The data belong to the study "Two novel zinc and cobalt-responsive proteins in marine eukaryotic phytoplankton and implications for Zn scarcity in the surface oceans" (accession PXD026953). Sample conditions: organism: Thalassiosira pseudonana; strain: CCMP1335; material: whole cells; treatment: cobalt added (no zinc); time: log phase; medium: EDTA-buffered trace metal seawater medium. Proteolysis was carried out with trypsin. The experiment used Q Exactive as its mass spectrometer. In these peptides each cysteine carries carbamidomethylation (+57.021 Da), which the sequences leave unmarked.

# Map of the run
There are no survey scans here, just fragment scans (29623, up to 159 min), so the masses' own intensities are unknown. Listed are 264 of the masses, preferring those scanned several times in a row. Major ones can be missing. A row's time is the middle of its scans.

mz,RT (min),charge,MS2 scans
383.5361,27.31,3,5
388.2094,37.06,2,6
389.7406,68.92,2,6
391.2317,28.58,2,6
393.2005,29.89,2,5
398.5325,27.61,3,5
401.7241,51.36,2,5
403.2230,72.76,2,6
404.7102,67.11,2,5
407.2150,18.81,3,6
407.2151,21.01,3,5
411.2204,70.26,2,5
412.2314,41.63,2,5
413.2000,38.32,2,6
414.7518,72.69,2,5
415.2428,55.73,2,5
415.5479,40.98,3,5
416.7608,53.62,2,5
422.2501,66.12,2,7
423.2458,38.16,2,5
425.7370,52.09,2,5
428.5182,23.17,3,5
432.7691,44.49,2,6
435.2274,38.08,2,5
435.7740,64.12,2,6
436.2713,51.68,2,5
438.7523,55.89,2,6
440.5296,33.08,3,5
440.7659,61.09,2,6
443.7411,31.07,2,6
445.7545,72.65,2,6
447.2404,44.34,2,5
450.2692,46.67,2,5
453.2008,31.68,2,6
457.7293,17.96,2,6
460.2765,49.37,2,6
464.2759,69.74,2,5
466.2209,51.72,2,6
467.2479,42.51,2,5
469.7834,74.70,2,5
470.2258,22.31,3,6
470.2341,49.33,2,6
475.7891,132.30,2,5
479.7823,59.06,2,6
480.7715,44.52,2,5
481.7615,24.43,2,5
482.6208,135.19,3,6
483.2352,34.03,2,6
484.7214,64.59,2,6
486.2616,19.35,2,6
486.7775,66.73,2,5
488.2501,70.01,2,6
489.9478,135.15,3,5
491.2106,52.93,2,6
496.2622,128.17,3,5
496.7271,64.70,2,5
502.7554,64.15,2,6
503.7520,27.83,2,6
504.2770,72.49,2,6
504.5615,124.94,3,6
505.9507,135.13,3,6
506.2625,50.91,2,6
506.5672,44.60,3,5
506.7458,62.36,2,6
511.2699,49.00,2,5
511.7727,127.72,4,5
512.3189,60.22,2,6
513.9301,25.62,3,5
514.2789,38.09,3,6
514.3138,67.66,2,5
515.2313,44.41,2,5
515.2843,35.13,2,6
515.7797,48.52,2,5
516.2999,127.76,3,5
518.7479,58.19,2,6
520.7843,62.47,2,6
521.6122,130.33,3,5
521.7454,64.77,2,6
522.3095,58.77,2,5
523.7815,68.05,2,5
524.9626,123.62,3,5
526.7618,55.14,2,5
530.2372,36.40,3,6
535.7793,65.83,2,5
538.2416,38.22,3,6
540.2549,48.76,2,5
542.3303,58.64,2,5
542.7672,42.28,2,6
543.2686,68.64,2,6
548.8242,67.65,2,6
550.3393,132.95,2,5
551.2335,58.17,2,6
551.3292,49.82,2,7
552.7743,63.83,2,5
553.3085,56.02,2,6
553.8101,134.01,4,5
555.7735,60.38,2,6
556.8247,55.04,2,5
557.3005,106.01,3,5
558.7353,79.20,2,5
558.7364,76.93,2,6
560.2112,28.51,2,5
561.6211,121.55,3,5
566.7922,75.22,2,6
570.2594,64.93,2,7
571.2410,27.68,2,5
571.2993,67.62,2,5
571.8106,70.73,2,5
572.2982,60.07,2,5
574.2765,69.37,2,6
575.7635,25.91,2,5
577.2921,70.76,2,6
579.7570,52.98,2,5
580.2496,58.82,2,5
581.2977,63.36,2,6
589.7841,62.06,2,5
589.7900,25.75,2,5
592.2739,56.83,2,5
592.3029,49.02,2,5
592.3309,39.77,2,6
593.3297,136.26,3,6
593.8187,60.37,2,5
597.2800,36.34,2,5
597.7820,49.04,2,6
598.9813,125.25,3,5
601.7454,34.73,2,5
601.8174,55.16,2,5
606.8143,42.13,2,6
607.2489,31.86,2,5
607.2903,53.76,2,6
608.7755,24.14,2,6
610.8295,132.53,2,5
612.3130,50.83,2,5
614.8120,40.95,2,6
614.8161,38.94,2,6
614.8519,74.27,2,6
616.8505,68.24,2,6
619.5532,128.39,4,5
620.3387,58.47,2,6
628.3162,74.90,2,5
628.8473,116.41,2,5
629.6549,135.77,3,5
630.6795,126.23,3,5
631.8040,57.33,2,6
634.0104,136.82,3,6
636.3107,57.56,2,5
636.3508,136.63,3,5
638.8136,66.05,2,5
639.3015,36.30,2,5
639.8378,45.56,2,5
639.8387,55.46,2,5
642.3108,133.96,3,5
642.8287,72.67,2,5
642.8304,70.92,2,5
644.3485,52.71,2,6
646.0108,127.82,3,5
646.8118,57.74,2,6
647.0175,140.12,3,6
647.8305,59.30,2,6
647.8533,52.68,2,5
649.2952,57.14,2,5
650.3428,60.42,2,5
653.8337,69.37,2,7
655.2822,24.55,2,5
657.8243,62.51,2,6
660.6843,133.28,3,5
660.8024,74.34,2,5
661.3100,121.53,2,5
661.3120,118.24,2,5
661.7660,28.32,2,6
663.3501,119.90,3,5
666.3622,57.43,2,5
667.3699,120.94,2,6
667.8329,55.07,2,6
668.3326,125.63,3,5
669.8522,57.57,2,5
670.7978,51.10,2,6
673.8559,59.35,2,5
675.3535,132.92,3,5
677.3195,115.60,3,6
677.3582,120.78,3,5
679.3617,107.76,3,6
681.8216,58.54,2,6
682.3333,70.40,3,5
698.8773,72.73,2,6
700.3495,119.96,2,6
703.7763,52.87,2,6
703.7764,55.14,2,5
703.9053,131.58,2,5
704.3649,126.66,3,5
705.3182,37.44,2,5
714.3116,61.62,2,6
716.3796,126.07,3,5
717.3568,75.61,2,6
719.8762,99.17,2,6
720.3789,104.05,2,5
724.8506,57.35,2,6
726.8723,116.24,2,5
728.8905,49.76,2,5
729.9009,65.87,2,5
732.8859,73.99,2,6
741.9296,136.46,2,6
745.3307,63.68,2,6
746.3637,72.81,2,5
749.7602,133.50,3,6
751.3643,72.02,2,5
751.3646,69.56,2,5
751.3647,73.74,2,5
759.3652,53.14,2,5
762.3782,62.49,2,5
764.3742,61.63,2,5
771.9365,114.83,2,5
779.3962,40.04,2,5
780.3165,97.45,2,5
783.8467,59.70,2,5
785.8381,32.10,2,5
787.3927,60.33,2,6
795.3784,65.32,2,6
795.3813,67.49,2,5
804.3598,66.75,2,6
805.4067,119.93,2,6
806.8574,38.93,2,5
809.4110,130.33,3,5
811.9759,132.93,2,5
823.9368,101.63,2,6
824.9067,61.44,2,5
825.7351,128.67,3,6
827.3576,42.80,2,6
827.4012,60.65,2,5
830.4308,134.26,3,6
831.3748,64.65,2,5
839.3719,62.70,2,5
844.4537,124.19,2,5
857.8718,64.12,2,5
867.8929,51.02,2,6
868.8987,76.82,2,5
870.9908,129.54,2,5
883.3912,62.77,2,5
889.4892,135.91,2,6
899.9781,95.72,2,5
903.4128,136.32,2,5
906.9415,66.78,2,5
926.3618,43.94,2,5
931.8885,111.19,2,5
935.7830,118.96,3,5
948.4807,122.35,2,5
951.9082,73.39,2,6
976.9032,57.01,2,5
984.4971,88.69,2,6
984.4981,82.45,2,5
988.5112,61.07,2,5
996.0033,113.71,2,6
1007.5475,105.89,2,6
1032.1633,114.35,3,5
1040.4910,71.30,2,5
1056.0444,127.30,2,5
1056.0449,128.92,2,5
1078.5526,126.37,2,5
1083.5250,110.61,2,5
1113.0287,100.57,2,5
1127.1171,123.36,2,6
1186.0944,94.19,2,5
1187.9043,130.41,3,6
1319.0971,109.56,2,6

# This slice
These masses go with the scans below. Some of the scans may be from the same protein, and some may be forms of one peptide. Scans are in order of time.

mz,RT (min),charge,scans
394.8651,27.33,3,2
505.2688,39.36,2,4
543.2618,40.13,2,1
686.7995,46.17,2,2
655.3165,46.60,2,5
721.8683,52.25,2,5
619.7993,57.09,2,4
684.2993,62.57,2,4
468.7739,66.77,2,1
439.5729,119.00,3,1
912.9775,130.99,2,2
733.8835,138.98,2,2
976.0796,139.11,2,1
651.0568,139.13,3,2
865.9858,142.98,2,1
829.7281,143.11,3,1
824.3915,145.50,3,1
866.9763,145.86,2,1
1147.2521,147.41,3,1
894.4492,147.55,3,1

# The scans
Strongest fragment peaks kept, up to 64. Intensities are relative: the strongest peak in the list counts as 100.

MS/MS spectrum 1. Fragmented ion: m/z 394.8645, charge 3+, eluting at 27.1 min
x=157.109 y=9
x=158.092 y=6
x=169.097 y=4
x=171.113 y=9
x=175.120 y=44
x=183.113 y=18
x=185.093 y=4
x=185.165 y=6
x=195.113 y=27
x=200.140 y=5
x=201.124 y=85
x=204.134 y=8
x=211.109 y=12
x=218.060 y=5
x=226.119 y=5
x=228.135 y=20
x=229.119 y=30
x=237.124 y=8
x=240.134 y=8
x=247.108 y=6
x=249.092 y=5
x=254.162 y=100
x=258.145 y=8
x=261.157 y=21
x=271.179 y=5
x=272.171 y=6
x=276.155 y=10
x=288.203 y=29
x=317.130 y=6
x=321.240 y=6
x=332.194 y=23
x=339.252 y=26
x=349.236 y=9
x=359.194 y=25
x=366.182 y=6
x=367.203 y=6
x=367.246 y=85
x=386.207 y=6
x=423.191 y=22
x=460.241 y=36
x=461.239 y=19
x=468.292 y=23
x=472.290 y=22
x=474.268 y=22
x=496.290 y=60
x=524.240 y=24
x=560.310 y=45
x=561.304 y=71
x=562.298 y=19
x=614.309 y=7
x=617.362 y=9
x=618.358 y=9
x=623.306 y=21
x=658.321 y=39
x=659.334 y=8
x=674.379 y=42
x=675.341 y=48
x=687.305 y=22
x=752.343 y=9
Matched peaks: [(276.16, "y2"), (423.19, "y3"), (524.24, "y4"), (687.31, "y5"), (254.16, "b2"), (367.25, "b3"), (496.29, "b4"), (258.15, "y2-H2O"), (359.19, "y3-CH4SO"), (460.24, "y4-CH4SO"), (623.31, "y5-CH4SO"), (752.34, "y6-CH4SO"), (349.24, "b3-H2O"), (175.12, "b3-H2O++"), (240.13, "b4-NH3++"), (339.25, "a3"), (468.29, "a4")]
Ranking:
1. RPLEYTM[Oxidation]EK (very high, 99%)

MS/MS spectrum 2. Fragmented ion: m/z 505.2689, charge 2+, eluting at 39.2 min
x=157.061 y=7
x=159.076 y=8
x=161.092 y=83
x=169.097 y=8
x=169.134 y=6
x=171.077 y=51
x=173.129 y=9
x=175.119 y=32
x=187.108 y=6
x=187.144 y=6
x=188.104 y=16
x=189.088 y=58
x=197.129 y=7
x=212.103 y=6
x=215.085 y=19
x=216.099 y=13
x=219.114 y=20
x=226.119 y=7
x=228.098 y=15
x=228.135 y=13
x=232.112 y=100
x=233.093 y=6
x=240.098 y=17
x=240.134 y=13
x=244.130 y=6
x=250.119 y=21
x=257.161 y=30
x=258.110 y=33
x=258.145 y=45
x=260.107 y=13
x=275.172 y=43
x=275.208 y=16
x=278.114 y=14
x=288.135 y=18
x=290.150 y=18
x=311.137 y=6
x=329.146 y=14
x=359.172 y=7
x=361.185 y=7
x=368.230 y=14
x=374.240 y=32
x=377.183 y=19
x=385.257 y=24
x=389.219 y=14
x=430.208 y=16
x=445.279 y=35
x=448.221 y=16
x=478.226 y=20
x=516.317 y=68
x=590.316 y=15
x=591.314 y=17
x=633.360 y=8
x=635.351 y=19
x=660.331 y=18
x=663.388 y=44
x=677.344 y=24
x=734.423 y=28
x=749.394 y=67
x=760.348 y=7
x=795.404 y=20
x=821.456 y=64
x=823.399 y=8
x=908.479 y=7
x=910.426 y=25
Matched peaks: [(275.17, "y2"), (374.24, "y3"), (445.28, "y4"), (516.32, "y5"), (663.39, "y6"), (734.42, "y7"), (821.46, "y8"), (908.48, "y9"), (189.09, "b2"), (257.16, "y2-H2O"), (258.15, "y2-NH3"), (171.08, "b2-H2O"), (258.11, "b3-H2O"), (329.15, "b4-H2O"), (161.09, "a2"), (159.08, "int(SA)"), (219.11, "int(AF)"), (228.14, "int(VQ)"), (290.15, "int(AFA)"), (377.18, "int(SAFA)"), (389.22, "int(FAAV)")]
Ranking:
1. TSSAFAAVQK (very high, 99%)

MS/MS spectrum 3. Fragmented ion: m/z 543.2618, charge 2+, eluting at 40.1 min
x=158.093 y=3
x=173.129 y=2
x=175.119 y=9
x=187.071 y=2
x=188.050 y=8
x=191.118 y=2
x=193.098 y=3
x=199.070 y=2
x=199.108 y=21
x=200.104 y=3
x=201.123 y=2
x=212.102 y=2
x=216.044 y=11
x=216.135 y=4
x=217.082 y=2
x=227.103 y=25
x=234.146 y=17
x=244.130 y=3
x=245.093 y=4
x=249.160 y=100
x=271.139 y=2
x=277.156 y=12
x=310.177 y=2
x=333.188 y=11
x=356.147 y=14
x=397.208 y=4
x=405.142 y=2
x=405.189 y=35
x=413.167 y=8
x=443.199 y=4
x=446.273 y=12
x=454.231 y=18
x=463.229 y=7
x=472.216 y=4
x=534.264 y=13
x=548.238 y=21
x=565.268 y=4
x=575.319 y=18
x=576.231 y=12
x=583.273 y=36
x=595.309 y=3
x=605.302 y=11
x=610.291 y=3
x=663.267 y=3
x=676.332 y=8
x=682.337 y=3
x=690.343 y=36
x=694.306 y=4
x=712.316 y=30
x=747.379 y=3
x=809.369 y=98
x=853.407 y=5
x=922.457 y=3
Matched peaks: [(234.15, "y2"), (397.21, "y3"), (454.23, "y4"), (583.27, "y5"), (712.32, "y6"), (809.37, "y7"), (405.19, "y7++"), (277.16, "b2"), (216.14, "y2-H2O"), (565.27, "y5-H2O"), (694.31, "y6-H2O"), (249.16, "a2"), (187.07, "int(EG)"), (199.11, "int(PE-CO)"), (227.10, "int(PE)"), (356.15, "int(PEE)"), (413.17, "int(PEEG)"), (576.23, "int(PEEGY)"), (663.27, "int(PEEGYS)")]
Ranking:
1. LYPEEGYSK (very high, 99%)

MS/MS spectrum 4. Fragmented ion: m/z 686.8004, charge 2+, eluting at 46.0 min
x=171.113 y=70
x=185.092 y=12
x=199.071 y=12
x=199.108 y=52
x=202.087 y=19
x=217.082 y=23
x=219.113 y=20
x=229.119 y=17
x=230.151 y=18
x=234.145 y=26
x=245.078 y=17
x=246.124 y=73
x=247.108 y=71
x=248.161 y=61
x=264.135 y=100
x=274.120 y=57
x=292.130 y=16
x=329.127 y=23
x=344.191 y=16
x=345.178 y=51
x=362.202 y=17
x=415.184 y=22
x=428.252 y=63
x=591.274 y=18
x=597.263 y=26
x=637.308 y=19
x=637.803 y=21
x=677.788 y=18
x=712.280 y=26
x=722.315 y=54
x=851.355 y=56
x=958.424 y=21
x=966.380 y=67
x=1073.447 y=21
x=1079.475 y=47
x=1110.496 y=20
Matched peaks: [(248.16, "y2"), (597.26, "y5"), (712.28, "y6"), (958.42, "y8"), (1073.45, "y9"), (199.11, "b2"), (415.18, "b4"), (230.15, "y2-H2O"), (345.18, "y3-H2O"), (1110.50, "y10-CH4SO"), (171.11, "a2"), (677.79, "prec-H2O++")]
Ranking:
1. TPTDFVDSM[Oxidation]DTK (very high, 99%)
Probable co-eluting peptide: QYLDEMNDQSK (2+, m/z 685.80): y2 234.15, b2 292.13, y3 362.20, y5 591.27, y6 722.32, y7 851.36, y8 966.38, y9 1079.48

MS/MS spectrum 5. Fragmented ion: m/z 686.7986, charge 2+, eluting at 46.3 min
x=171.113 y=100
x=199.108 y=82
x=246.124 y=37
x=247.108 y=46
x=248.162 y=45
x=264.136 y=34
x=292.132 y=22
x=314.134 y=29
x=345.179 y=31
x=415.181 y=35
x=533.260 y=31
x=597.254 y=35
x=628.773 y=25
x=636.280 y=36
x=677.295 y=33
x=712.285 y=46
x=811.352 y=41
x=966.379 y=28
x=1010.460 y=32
Same precursor as scan 4 and at about the same time. Shared peaks include scan 4's b2, b4, y2, y5 and y6.
Matched peaks: [(248.16, "y2"), (597.25, "y5"), (712.29, "y6"), (811.35, "y7"), (636.28, "y11++"), (199.11, "b2"), (415.18, "b4"), (345.18, "y3-H2O"), (533.26, "y5-CH4SO"), (171.11, "a2"), (314.13, "int(PTD)")]
Ranking:
1. TPTDFVDSM[Oxidation]DTK (very high, 99%)

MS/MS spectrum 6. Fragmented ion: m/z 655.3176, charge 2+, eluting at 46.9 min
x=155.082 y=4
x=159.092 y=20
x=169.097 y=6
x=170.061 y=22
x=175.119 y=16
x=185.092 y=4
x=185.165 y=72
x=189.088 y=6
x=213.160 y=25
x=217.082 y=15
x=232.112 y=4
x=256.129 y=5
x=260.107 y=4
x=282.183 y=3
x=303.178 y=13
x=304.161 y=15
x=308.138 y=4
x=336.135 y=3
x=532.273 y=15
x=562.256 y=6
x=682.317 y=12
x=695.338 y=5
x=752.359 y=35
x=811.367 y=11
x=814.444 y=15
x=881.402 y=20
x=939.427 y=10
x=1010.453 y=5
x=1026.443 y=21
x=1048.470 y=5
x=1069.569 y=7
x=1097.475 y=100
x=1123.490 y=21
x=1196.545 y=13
Matched peaks: [(175.12, "y1"), (304.16, "y2"), (532.27, "y4"), (695.34, "y5"), (752.36, "y6"), (881.40, "y7"), (1010.45, "y8"), (1097.48, "y9"), (1196.55, "y10"), (213.16, "b2"), (282.18, "b3-H2O"), (185.17, "a2"), (189.09, "int(SE-CO)"), (217.08, "int(SE)")]
Ranking:
1. IVSEEGYVEER (very high, 99%)

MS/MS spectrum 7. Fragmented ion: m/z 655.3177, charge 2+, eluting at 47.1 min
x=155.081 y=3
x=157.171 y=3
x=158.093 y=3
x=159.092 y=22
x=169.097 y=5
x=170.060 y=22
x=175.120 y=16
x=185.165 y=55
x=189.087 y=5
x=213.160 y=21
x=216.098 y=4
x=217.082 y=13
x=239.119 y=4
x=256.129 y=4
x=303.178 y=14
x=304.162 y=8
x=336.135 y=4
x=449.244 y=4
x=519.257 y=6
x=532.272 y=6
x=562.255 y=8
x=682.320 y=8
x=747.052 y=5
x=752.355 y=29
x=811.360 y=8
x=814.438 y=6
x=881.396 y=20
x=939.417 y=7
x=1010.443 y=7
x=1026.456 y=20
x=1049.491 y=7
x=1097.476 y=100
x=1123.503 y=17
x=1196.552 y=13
Same precursor as scan 6 and at about the same time. Recurring here: that scan's y1, y2, y4, y6, y7, y8, y9 and y10.
Matched peaks: [(175.12, "y1"), (304.16, "y2"), (532.27, "y4"), (752.36, "y6"), (881.40, "y7"), (1010.44, "y8"), (1097.48, "y9"), (1196.55, "y10"), (213.16, "b2"), (158.09, "y1-NH3"), (185.17, "a2"), (189.09, "int(SE-CO)"), (217.08, "int(SE)")]
Ranking:
1. IVSEEGYVEER (very high, 99%)
Probable co-eluting peptide: WPSQEYSEQR (2+, m/z 655.29): y2 303.18, y5 682.32, y6 811.36, y7 939.42, y8 1026.46, y9 1123.50

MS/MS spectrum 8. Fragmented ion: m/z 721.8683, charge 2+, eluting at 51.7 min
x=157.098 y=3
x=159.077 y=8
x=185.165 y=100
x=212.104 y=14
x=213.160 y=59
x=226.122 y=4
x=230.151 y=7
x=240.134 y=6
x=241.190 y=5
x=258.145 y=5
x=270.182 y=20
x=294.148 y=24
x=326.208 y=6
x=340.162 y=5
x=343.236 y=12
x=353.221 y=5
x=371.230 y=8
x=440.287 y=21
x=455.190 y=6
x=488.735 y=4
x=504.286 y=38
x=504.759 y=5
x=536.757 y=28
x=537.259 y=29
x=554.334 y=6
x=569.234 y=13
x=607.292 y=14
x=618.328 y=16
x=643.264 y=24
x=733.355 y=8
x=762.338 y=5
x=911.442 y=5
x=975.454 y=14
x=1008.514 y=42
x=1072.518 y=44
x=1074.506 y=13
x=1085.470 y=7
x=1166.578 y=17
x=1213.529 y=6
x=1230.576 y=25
Matched peaks: [(294.15, "y2"), (504.29, "y4"), (618.33, "y5"), (733.36, "y6"), (975.45, "y8"), (1072.52, "y9"), (536.76, "y9++"), (1230.58, "y11"), (213.16, "b2"), (270.18, "b3"), (371.23, "b4"), (230.15, "y2-CH4SO"), (440.29, "y4-CH4SO"), (1008.51, "y9-CH4SO"), (504.76, "y9-CH4SO++"), (1166.58, "y11-CH4SO"), (353.22, "b4-H2O"), (185.17, "a2"), (343.24, "a4"), (157.10, "int(VG)"), (159.08, "int(GT)"), (212.10, "int(PN)"), (240.13, "int(VGT-H2O)"), (258.15, "int(VGT)"), (340.16, "int(PNQ)"), (455.19, "int(PNQD)"), (569.23, "int(PNQDN)"), (537.26, "y9++ M+1")]
Ranking:
1. LVGTPNQDNPLM[Oxidation]K (very high, 98%)

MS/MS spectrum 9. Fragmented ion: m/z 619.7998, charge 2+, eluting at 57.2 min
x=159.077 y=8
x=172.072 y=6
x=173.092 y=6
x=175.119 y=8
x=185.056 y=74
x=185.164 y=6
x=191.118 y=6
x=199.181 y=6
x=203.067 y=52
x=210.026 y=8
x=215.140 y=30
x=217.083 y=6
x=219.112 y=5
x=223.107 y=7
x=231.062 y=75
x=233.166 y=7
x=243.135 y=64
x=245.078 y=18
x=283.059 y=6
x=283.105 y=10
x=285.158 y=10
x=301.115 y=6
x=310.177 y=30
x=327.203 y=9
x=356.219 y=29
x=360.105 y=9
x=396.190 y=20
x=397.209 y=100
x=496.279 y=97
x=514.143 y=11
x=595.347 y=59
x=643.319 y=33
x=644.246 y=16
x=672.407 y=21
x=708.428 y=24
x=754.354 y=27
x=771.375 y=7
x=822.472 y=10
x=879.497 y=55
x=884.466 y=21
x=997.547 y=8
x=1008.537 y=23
Matched peaks: [(310.18, "y2"), (397.21, "y3"), (496.28, "y4"), (595.35, "y5"), (708.43, "y6"), (822.47, "y7"), (879.50, "y8"), (1008.54, "y9"), (231.06, "b2"), (360.11, "b3"), (514.14, "b5-NH3"), (203.07, "a2"), (172.07, "int(GN)"), (217.08, "int(DE-CO)"), (245.08, "int(DE)"), (283.11, "int(EGN-H2O)"), (285.16, "int(GNL)"), (301.12, "int(EGN)"), (327.20, "int(NLV)")]
Ranking:
1. DDEGNLVVSYK (very high, 99%)

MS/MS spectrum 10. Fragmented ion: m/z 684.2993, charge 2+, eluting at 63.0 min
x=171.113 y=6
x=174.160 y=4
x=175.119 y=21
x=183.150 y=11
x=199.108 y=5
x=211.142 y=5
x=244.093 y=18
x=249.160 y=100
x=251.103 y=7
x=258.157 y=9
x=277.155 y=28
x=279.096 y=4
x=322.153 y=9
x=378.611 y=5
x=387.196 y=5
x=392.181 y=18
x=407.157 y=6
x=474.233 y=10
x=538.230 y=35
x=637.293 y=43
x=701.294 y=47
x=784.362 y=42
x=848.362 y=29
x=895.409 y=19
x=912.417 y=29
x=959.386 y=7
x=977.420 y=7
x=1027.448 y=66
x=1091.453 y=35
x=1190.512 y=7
Matched peaks: [(175.12, "y1"), (322.15, "y2"), (538.23, "y4"), (701.29, "y5"), (848.36, "y6"), (1091.45, "y8"), (277.16, "b2"), (392.18, "b3"), (258.16, "y2-CH4SO"), (387.20, "y3-CH4SO"), (474.23, "y4-CH4SO"), (637.29, "y5-CH4SO"), (784.36, "y6-CH4SO"), (912.42, "y7-CH4SO"), (959.39, "y7-NH3"), (1027.45, "y8-CH4SO"), (1190.51, "y9-CH4SO"), (249.16, "a2"), (244.09, "int(DQ)"), (251.10, "int(YS)"), (279.10, "int(YD)"), (407.16, "int(YDQ)")]
Ranking:
1. LYDQFYSEM[Oxidation]R (very high, 99%)

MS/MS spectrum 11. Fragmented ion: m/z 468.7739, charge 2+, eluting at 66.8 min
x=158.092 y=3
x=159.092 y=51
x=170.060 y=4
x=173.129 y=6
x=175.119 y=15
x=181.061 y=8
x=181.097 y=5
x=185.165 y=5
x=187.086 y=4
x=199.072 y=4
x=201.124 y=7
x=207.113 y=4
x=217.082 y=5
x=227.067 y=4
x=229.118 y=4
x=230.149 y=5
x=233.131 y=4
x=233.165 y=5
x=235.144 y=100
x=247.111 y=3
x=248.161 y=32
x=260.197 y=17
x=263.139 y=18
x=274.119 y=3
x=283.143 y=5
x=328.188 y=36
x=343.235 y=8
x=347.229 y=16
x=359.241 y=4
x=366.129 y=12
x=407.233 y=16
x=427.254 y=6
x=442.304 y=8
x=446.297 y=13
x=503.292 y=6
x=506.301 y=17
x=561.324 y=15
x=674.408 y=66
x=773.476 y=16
Matched peaks: [(248.16, "y2"), (347.23, "y3"), (446.30, "y4"), (561.32, "y5"), (674.41, "y6"), (773.48, "y7"), (263.14, "b2"), (230.15, "y2-H2O"), (235.14, "a2"), (173.13, "int(VT-CO)"), (201.12, "int(VT)"), (229.12, "int(LD)"), (328.19, "int(VLD)"), (427.25, "int(VLDV)")]
Ranking:
1. YVLDVVTK (very high, 99%)

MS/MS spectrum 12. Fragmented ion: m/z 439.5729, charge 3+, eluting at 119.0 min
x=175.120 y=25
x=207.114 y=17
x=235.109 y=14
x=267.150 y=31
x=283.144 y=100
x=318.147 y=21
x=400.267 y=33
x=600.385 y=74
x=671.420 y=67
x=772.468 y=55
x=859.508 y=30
Matched peaks: [(175.12, "y1"), (400.27, "y3"), (600.39, "y5"), (671.42, "y6"), (772.47, "y7"), (859.51, "y8"), (283.14, "a2"), (207.11, "int(FS-CO)"), (235.11, "int(FS)")]
Ranking:
1. YFFSTATVKPR (very high, 99%)

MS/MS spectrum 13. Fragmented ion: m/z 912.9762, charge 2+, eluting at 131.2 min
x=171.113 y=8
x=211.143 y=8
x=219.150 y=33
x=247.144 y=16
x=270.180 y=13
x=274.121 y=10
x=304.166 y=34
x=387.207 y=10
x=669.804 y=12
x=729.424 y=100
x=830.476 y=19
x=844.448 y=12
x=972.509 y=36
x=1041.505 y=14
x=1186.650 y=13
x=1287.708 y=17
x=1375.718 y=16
Matched peaks: [(729.42, "y7"), (844.45, "y8"), (972.51, "y9"), (1186.65, "y11"), (247.14, "b2"), (304.17, "b3"), (219.15, "a2"), (171.11, "int(GL)")]
Ranking:
1. VFGFSTTLQDPSGLLSR (high, 90%)

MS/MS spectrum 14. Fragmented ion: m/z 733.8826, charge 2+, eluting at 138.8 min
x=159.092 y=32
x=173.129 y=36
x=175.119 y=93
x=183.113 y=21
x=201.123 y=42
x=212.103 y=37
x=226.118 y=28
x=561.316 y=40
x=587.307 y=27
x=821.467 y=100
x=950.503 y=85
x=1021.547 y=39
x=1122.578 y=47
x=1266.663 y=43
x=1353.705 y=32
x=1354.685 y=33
Matched peaks: [(175.12, "y1"), (561.32, "y4"), (821.47, "y6"), (950.50, "y7"), (1021.55, "y8"), (1122.58, "y9"), (1266.66, "y11"), (201.12, "b2"), (183.11, "b2-H2O"), (173.13, "a2"), (159.09, "imm W")]
Ranking:
1. LSGSTAEFLSIWR (very high, 99%)

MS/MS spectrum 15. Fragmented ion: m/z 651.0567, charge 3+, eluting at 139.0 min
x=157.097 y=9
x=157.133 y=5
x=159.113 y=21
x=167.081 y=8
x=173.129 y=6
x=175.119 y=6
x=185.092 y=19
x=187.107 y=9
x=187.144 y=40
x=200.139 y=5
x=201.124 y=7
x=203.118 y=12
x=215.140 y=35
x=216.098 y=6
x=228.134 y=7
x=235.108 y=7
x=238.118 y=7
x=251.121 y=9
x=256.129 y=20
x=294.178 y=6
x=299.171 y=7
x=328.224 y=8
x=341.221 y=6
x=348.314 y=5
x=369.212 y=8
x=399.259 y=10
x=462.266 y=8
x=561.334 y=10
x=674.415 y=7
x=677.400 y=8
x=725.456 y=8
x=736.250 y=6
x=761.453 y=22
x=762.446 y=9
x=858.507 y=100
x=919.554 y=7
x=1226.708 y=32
Matched peaks: [(175.12, "y1"), (462.27, "y4"), (561.33, "y5"), (674.42, "y6"), (761.45, "y7"), (858.51, "y8"), (1226.71, "y12"), (215.14, "b2"), (328.22, "b3"), (399.26, "b4"), (725.46, "b7"), (187.14, "a2"), (157.10, "int(PS-CO)"), (159.11, "int(VS-CO)"), (167.08, "int(PS-H2O)"), (173.13, "int(SL-CO)"), (185.09, "int(PS)"), (187.11, "int(VS)"), (200.14, "int(VQ-CO)"), (201.12, "int(SL)"), (228.13, "int(VQ)"), (238.12, "int(PSA-H2O)"), (256.13, "int(PSA)"), (299.17, "int(AVQ)"), (369.21, "int(PSAL)")]
Ranking:
1. TIIAVQVPSALPSLVSSIR (very high, 99%)

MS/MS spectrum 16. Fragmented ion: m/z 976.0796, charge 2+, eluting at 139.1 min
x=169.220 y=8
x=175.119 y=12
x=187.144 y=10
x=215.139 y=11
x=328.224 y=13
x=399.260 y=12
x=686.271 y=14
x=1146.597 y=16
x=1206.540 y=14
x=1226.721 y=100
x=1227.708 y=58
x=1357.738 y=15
The same neutral mass as scan 15, at another charge and at about the same time. Shared peaks include scan 15's b2, b3, b4, y1 and y12.
Matched peaks: [(175.12, "y1"), (1226.72, "y12"), (215.14, "b2"), (328.22, "b3"), (399.26, "b4"), (187.14, "a2")]
Ranking:
1. TIIAVQVPSALPSLVSSIR (high, 90%)

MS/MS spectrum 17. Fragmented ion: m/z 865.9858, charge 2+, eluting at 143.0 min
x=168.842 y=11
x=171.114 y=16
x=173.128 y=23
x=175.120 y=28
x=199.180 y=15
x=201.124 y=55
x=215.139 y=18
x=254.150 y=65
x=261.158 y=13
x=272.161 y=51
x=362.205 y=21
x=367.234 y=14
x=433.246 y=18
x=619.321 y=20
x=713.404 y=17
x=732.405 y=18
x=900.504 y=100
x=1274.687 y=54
Matched peaks: [(261.16, "y3"), (362.21, "y4"), (433.25, "y5"), (619.32, "y6"), (732.41, "y7"), (900.50, "y9"), (1274.69, "y13"), (171.11, "b2"), (272.16, "b3"), (254.15, "b3-H2O"), (367.23, "b4-H2O"), (713.40, "b8-H2O"), (173.13, "int(VT-CO)"), (201.12, "int(VT)"), (215.14, "int(TL)")]
Ranking:
1. AVTLAGAFVPALWATGGK at M+1 (very high, 99%)

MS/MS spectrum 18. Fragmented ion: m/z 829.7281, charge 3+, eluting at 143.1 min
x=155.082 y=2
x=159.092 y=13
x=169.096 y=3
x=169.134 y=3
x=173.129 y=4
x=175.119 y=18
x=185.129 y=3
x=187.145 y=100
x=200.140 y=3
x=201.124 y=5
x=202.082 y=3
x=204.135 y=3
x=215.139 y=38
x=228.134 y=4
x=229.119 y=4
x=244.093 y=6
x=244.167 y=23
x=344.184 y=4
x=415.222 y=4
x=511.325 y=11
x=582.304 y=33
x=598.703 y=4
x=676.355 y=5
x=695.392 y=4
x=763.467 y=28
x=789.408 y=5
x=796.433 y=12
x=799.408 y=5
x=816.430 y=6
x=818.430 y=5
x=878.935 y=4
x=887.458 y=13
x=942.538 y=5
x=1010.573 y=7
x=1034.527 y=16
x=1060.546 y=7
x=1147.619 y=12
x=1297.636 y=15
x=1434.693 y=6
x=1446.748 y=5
Matched peaks: [(175.12, "y1"), (582.30, "y4"), (695.39, "y5"), (796.43, "y6"), (1010.57, "y8"), (1297.64, "y11"), (1434.69, "y12"), (215.14, "b2"), (344.18, "b3"), (187.15, "a2"), (159.09, "imm W")]
Ranking:
1. TLEGWM[Oxidation]GVYHGDDTLTLPFYR (high, 90%)

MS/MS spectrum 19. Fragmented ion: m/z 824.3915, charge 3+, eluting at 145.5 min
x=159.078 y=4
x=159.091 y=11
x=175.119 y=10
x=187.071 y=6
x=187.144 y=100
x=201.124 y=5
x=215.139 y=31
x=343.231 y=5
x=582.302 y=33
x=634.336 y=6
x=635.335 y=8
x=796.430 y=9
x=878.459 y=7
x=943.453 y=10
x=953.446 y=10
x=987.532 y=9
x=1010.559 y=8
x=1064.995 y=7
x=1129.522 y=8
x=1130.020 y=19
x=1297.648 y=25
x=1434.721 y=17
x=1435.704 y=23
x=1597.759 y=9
Relative to scan 18, the neutral mass is about 16.01 Da lighter. The peaks in common include that scan's b2, y1, y4, y6, y8, y11 and y12.
Matched peaks: [(175.12, "y1"), (582.30, "y4"), (796.43, "y6"), (1010.56, "y8"), (1297.65, "y11"), (1434.72, "y12"), (1597.76, "y13"), (215.14, "b2"), (187.14, "a2"), (159.08, "int(EG-CO)"), (187.07, "int(EG)"), (159.09, "imm W")]
Ranking:
1. TLEGWMGVYHGDDTLTLPFYR (high, 90%)

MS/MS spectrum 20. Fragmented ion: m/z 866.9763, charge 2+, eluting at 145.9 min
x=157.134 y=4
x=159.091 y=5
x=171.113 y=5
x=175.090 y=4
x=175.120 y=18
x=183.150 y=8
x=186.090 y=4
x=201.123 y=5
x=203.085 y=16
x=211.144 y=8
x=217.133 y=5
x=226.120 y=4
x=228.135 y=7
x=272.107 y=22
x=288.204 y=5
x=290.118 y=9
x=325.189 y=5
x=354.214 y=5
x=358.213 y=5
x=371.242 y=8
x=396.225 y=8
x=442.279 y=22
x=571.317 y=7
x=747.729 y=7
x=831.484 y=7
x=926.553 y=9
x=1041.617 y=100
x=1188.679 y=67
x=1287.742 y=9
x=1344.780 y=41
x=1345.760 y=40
Matched peaks: [(175.12, "y1"), (371.24, "y3"), (442.28, "y4"), (571.32, "y5"), (831.48, "y7"), (1041.62, "y9"), (1188.68, "y10"), (1287.74, "y11"), (1344.78, "y12"), (203.09, "b2"), (290.12, "b3"), (354.21, "y3-NH3"), (926.55, "y8-H2O"), (272.11, "b3-H2O"), (175.09, "a2"), (183.15, "int(PL-CO)"), (211.14, "int(PL)"), (358.21, "int(FPL)")]
Ranking:
1. AMSVGVFPLFLEAPVR (very high, 99%)

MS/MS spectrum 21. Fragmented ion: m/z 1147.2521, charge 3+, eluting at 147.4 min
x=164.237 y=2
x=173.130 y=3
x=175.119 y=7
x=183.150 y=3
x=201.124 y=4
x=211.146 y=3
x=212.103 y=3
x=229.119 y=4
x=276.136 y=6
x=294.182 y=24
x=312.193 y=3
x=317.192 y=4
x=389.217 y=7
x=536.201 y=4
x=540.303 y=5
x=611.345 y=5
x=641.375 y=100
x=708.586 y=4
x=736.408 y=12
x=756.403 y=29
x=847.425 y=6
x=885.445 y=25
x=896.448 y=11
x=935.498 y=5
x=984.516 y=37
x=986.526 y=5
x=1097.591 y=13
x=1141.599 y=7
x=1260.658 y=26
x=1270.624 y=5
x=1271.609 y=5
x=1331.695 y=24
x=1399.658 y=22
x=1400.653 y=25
Matched peaks: [(175.12, "y1"), (317.19, "y3"), (641.38, "y6"), (756.40, "y7"), (885.45, "y8"), (984.52, "y9"), (1097.59, "y10"), (1260.66, "y11"), (1331.70, "y12"), (276.14, "b2"), (389.22, "b3"), (736.41, "b6"), (935.50, "b8"), (1270.62, "b11"), (1399.66, "b12"), (540.30, "y10-H2O++"), (847.43, "b7-NH3"), (1141.60, "prec-NH3+++"), (173.13, "int(LS-CO)"), (183.15, "int(PL-CO)"), (201.12, "int(LS)"), (211.15, "int(PL)"), (212.10, "int(PN)"), (229.12, "int(VE)"), (294.18, "int(PLT-H2O)"), (312.19, "int(PLT)"), (611.35, "int(PLTVEA)"), (1400.65, "b12 M+1")]
Ranking:
1. QFLSFIQADGYEPLTVEAVAYLVEDPNLAAR (very high, 99%)

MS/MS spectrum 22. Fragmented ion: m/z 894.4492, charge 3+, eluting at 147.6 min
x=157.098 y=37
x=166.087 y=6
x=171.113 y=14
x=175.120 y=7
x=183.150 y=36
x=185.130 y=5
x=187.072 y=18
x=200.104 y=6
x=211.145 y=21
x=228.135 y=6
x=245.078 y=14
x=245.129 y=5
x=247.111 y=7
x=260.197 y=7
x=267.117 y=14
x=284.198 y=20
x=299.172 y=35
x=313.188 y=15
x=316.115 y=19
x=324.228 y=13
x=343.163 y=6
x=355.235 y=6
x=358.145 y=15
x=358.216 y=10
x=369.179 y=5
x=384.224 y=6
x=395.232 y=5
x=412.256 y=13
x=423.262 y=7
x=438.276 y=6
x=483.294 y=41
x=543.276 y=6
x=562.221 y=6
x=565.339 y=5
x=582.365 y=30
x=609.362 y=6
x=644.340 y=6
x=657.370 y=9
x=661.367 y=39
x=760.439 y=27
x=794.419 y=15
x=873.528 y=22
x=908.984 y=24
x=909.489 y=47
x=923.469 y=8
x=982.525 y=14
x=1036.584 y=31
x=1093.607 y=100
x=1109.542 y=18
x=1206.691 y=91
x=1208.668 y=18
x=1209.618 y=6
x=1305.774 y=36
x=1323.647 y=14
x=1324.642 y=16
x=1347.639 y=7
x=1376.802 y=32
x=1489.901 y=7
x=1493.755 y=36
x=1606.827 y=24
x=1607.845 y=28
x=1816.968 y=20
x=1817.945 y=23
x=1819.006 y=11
Matched peaks: [(260.20, "y2"), (423.26, "y3"), (657.37, "y5"), (794.42, "y6"), (923.47, "y7"), (1109.54, "y8"), (1323.65, "y10"), (1493.76, "y12"), (1606.83, "y13"), (1816.97, "y15"), (908.98, "y15++"), (982.53, "y16++"), (157.10, "b2"), (228.14, "b3"), (343.16, "b4"), (284.20, "int(ILG)"), (316.12, "int(ADE)"), (324.23, "int(PIL)"), (358.22, "int(FPI)"), (609.36, "int(PILGLD)"), (909.49, "y15++ M+1"), (1324.64, "y10 M+1")]
Ranking:
1. GVADEVM[Oxidation]FPILGLDVWEHAYYLK (very high, 99%)

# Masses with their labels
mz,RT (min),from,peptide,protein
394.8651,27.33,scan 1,RPLEYTM[Oxidation]EK,CRAL-TRIO domain-containing protein (B8CBU4)
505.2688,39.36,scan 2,TSSAFAAVQK,Uncharacterized protein (B8C0M3)
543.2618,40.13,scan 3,LYPEEGYSK,CRAL-TRIO domain-containing protein (B8CBU4)
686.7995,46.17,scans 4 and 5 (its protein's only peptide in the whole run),TPTDFVDSM[Oxidation]DTK,PDZ domain-containing protein (B8BWU9) (rests on one peptide)
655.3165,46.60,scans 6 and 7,IVSEEGYVEER,Uncharacterized protein (B8C0M3)
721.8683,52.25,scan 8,LVGTPNQDNPLM[Oxidation]K,Superoxide dismutase (B8BXP6)
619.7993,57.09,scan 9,DDEGNLVVSYK,Uncharacterized protein (B8C0M3)
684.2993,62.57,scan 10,LYDQFYSEM[Oxidation]R,Uncharacterized protein (B8C0M3)
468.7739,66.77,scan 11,YVLDVVTK,Uncharacterized protein (B8C0M3)
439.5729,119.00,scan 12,YFFSTATVKPR,Uncharacterized protein (B8C0M3)
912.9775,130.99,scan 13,VFGFSTTLQDPSGLLSR,Uncharacterized protein (B8C0M3)
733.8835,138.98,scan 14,LSGSTAEFLSIWR,Uncharacterized protein (B8C0M3)
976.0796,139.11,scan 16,TIIAVQVPSALPSLVSSIR,Glycoside hydrolase family 5 domain-containing protein (B8LDK2)
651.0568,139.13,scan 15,TIIAVQVPSALPSLVSSIR,Glycoside hydrolase family 5 domain-containing protein (B8LDK2)
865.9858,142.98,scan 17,AVTLAGAFVPALWATGGK at M+1,Glycoside hydrolase family 5 domain-containing protein (B8LDK2)
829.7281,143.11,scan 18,TLEGWM[Oxidation]GVYHGDDTLTLPFYR,Uncharacterized protein (B8C0M3)
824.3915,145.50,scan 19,TLEGWMGVYHGDDTLTLPFYR,Uncharacterized protein (B8C0M3)
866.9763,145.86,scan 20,AMSVGVFPLFLEAPVR,Uncharacterized protein (B8C0M3)
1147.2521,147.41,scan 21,QFLSFIQADGYEPLTVEAVAYLVEDPNLAAR,Uncharacterized protein (B8C0M3)
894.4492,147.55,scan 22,GVADEVM[Oxidation]FPILGLDVWEHAYYLK,Superoxide dismutase (B8BXP6)

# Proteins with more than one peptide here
- Scans 1 and 3: 2 peptides of CRAL-TRIO domain-containing protein (THAPSDRAFT_24725, B8CBU4, Thalassiosira pseudonana). These scans cover residues 80-88 and 292-300 of its 331 residues.
- Scans 2, 6, 7, 9, 10, 11, 12, 13, 14, 18, 19, 20 and 21: 11 peptides of Uncharacterized protein (THAPSDRAFT_22483, B8C0M3, Thalassiosira pseudonana). These scans cover residues 425-445, 485-501, 517-526, 556-566, 687-717, 818-828, 952-959, 1101-1116, 1194-1203, 1246-1258 and 1300-1310 of its 1373 residues.
- Scans 8 and 22: 2 peptides of Superoxide dismutase (THAPSDRAFT_32874, B8BXP6, Thalassiosira pseudonana). These scans cover residues 169-204 of its 243 residues.
- Scans 15, 16 and 17: 2 peptides of Glycoside hydrolase family 5 domain-containing protein (THAPSDRAFT_25507, B8LDK2, Thalassiosira pseudonana). These scans cover residues 149-166 and 261-279 of its 565 residues.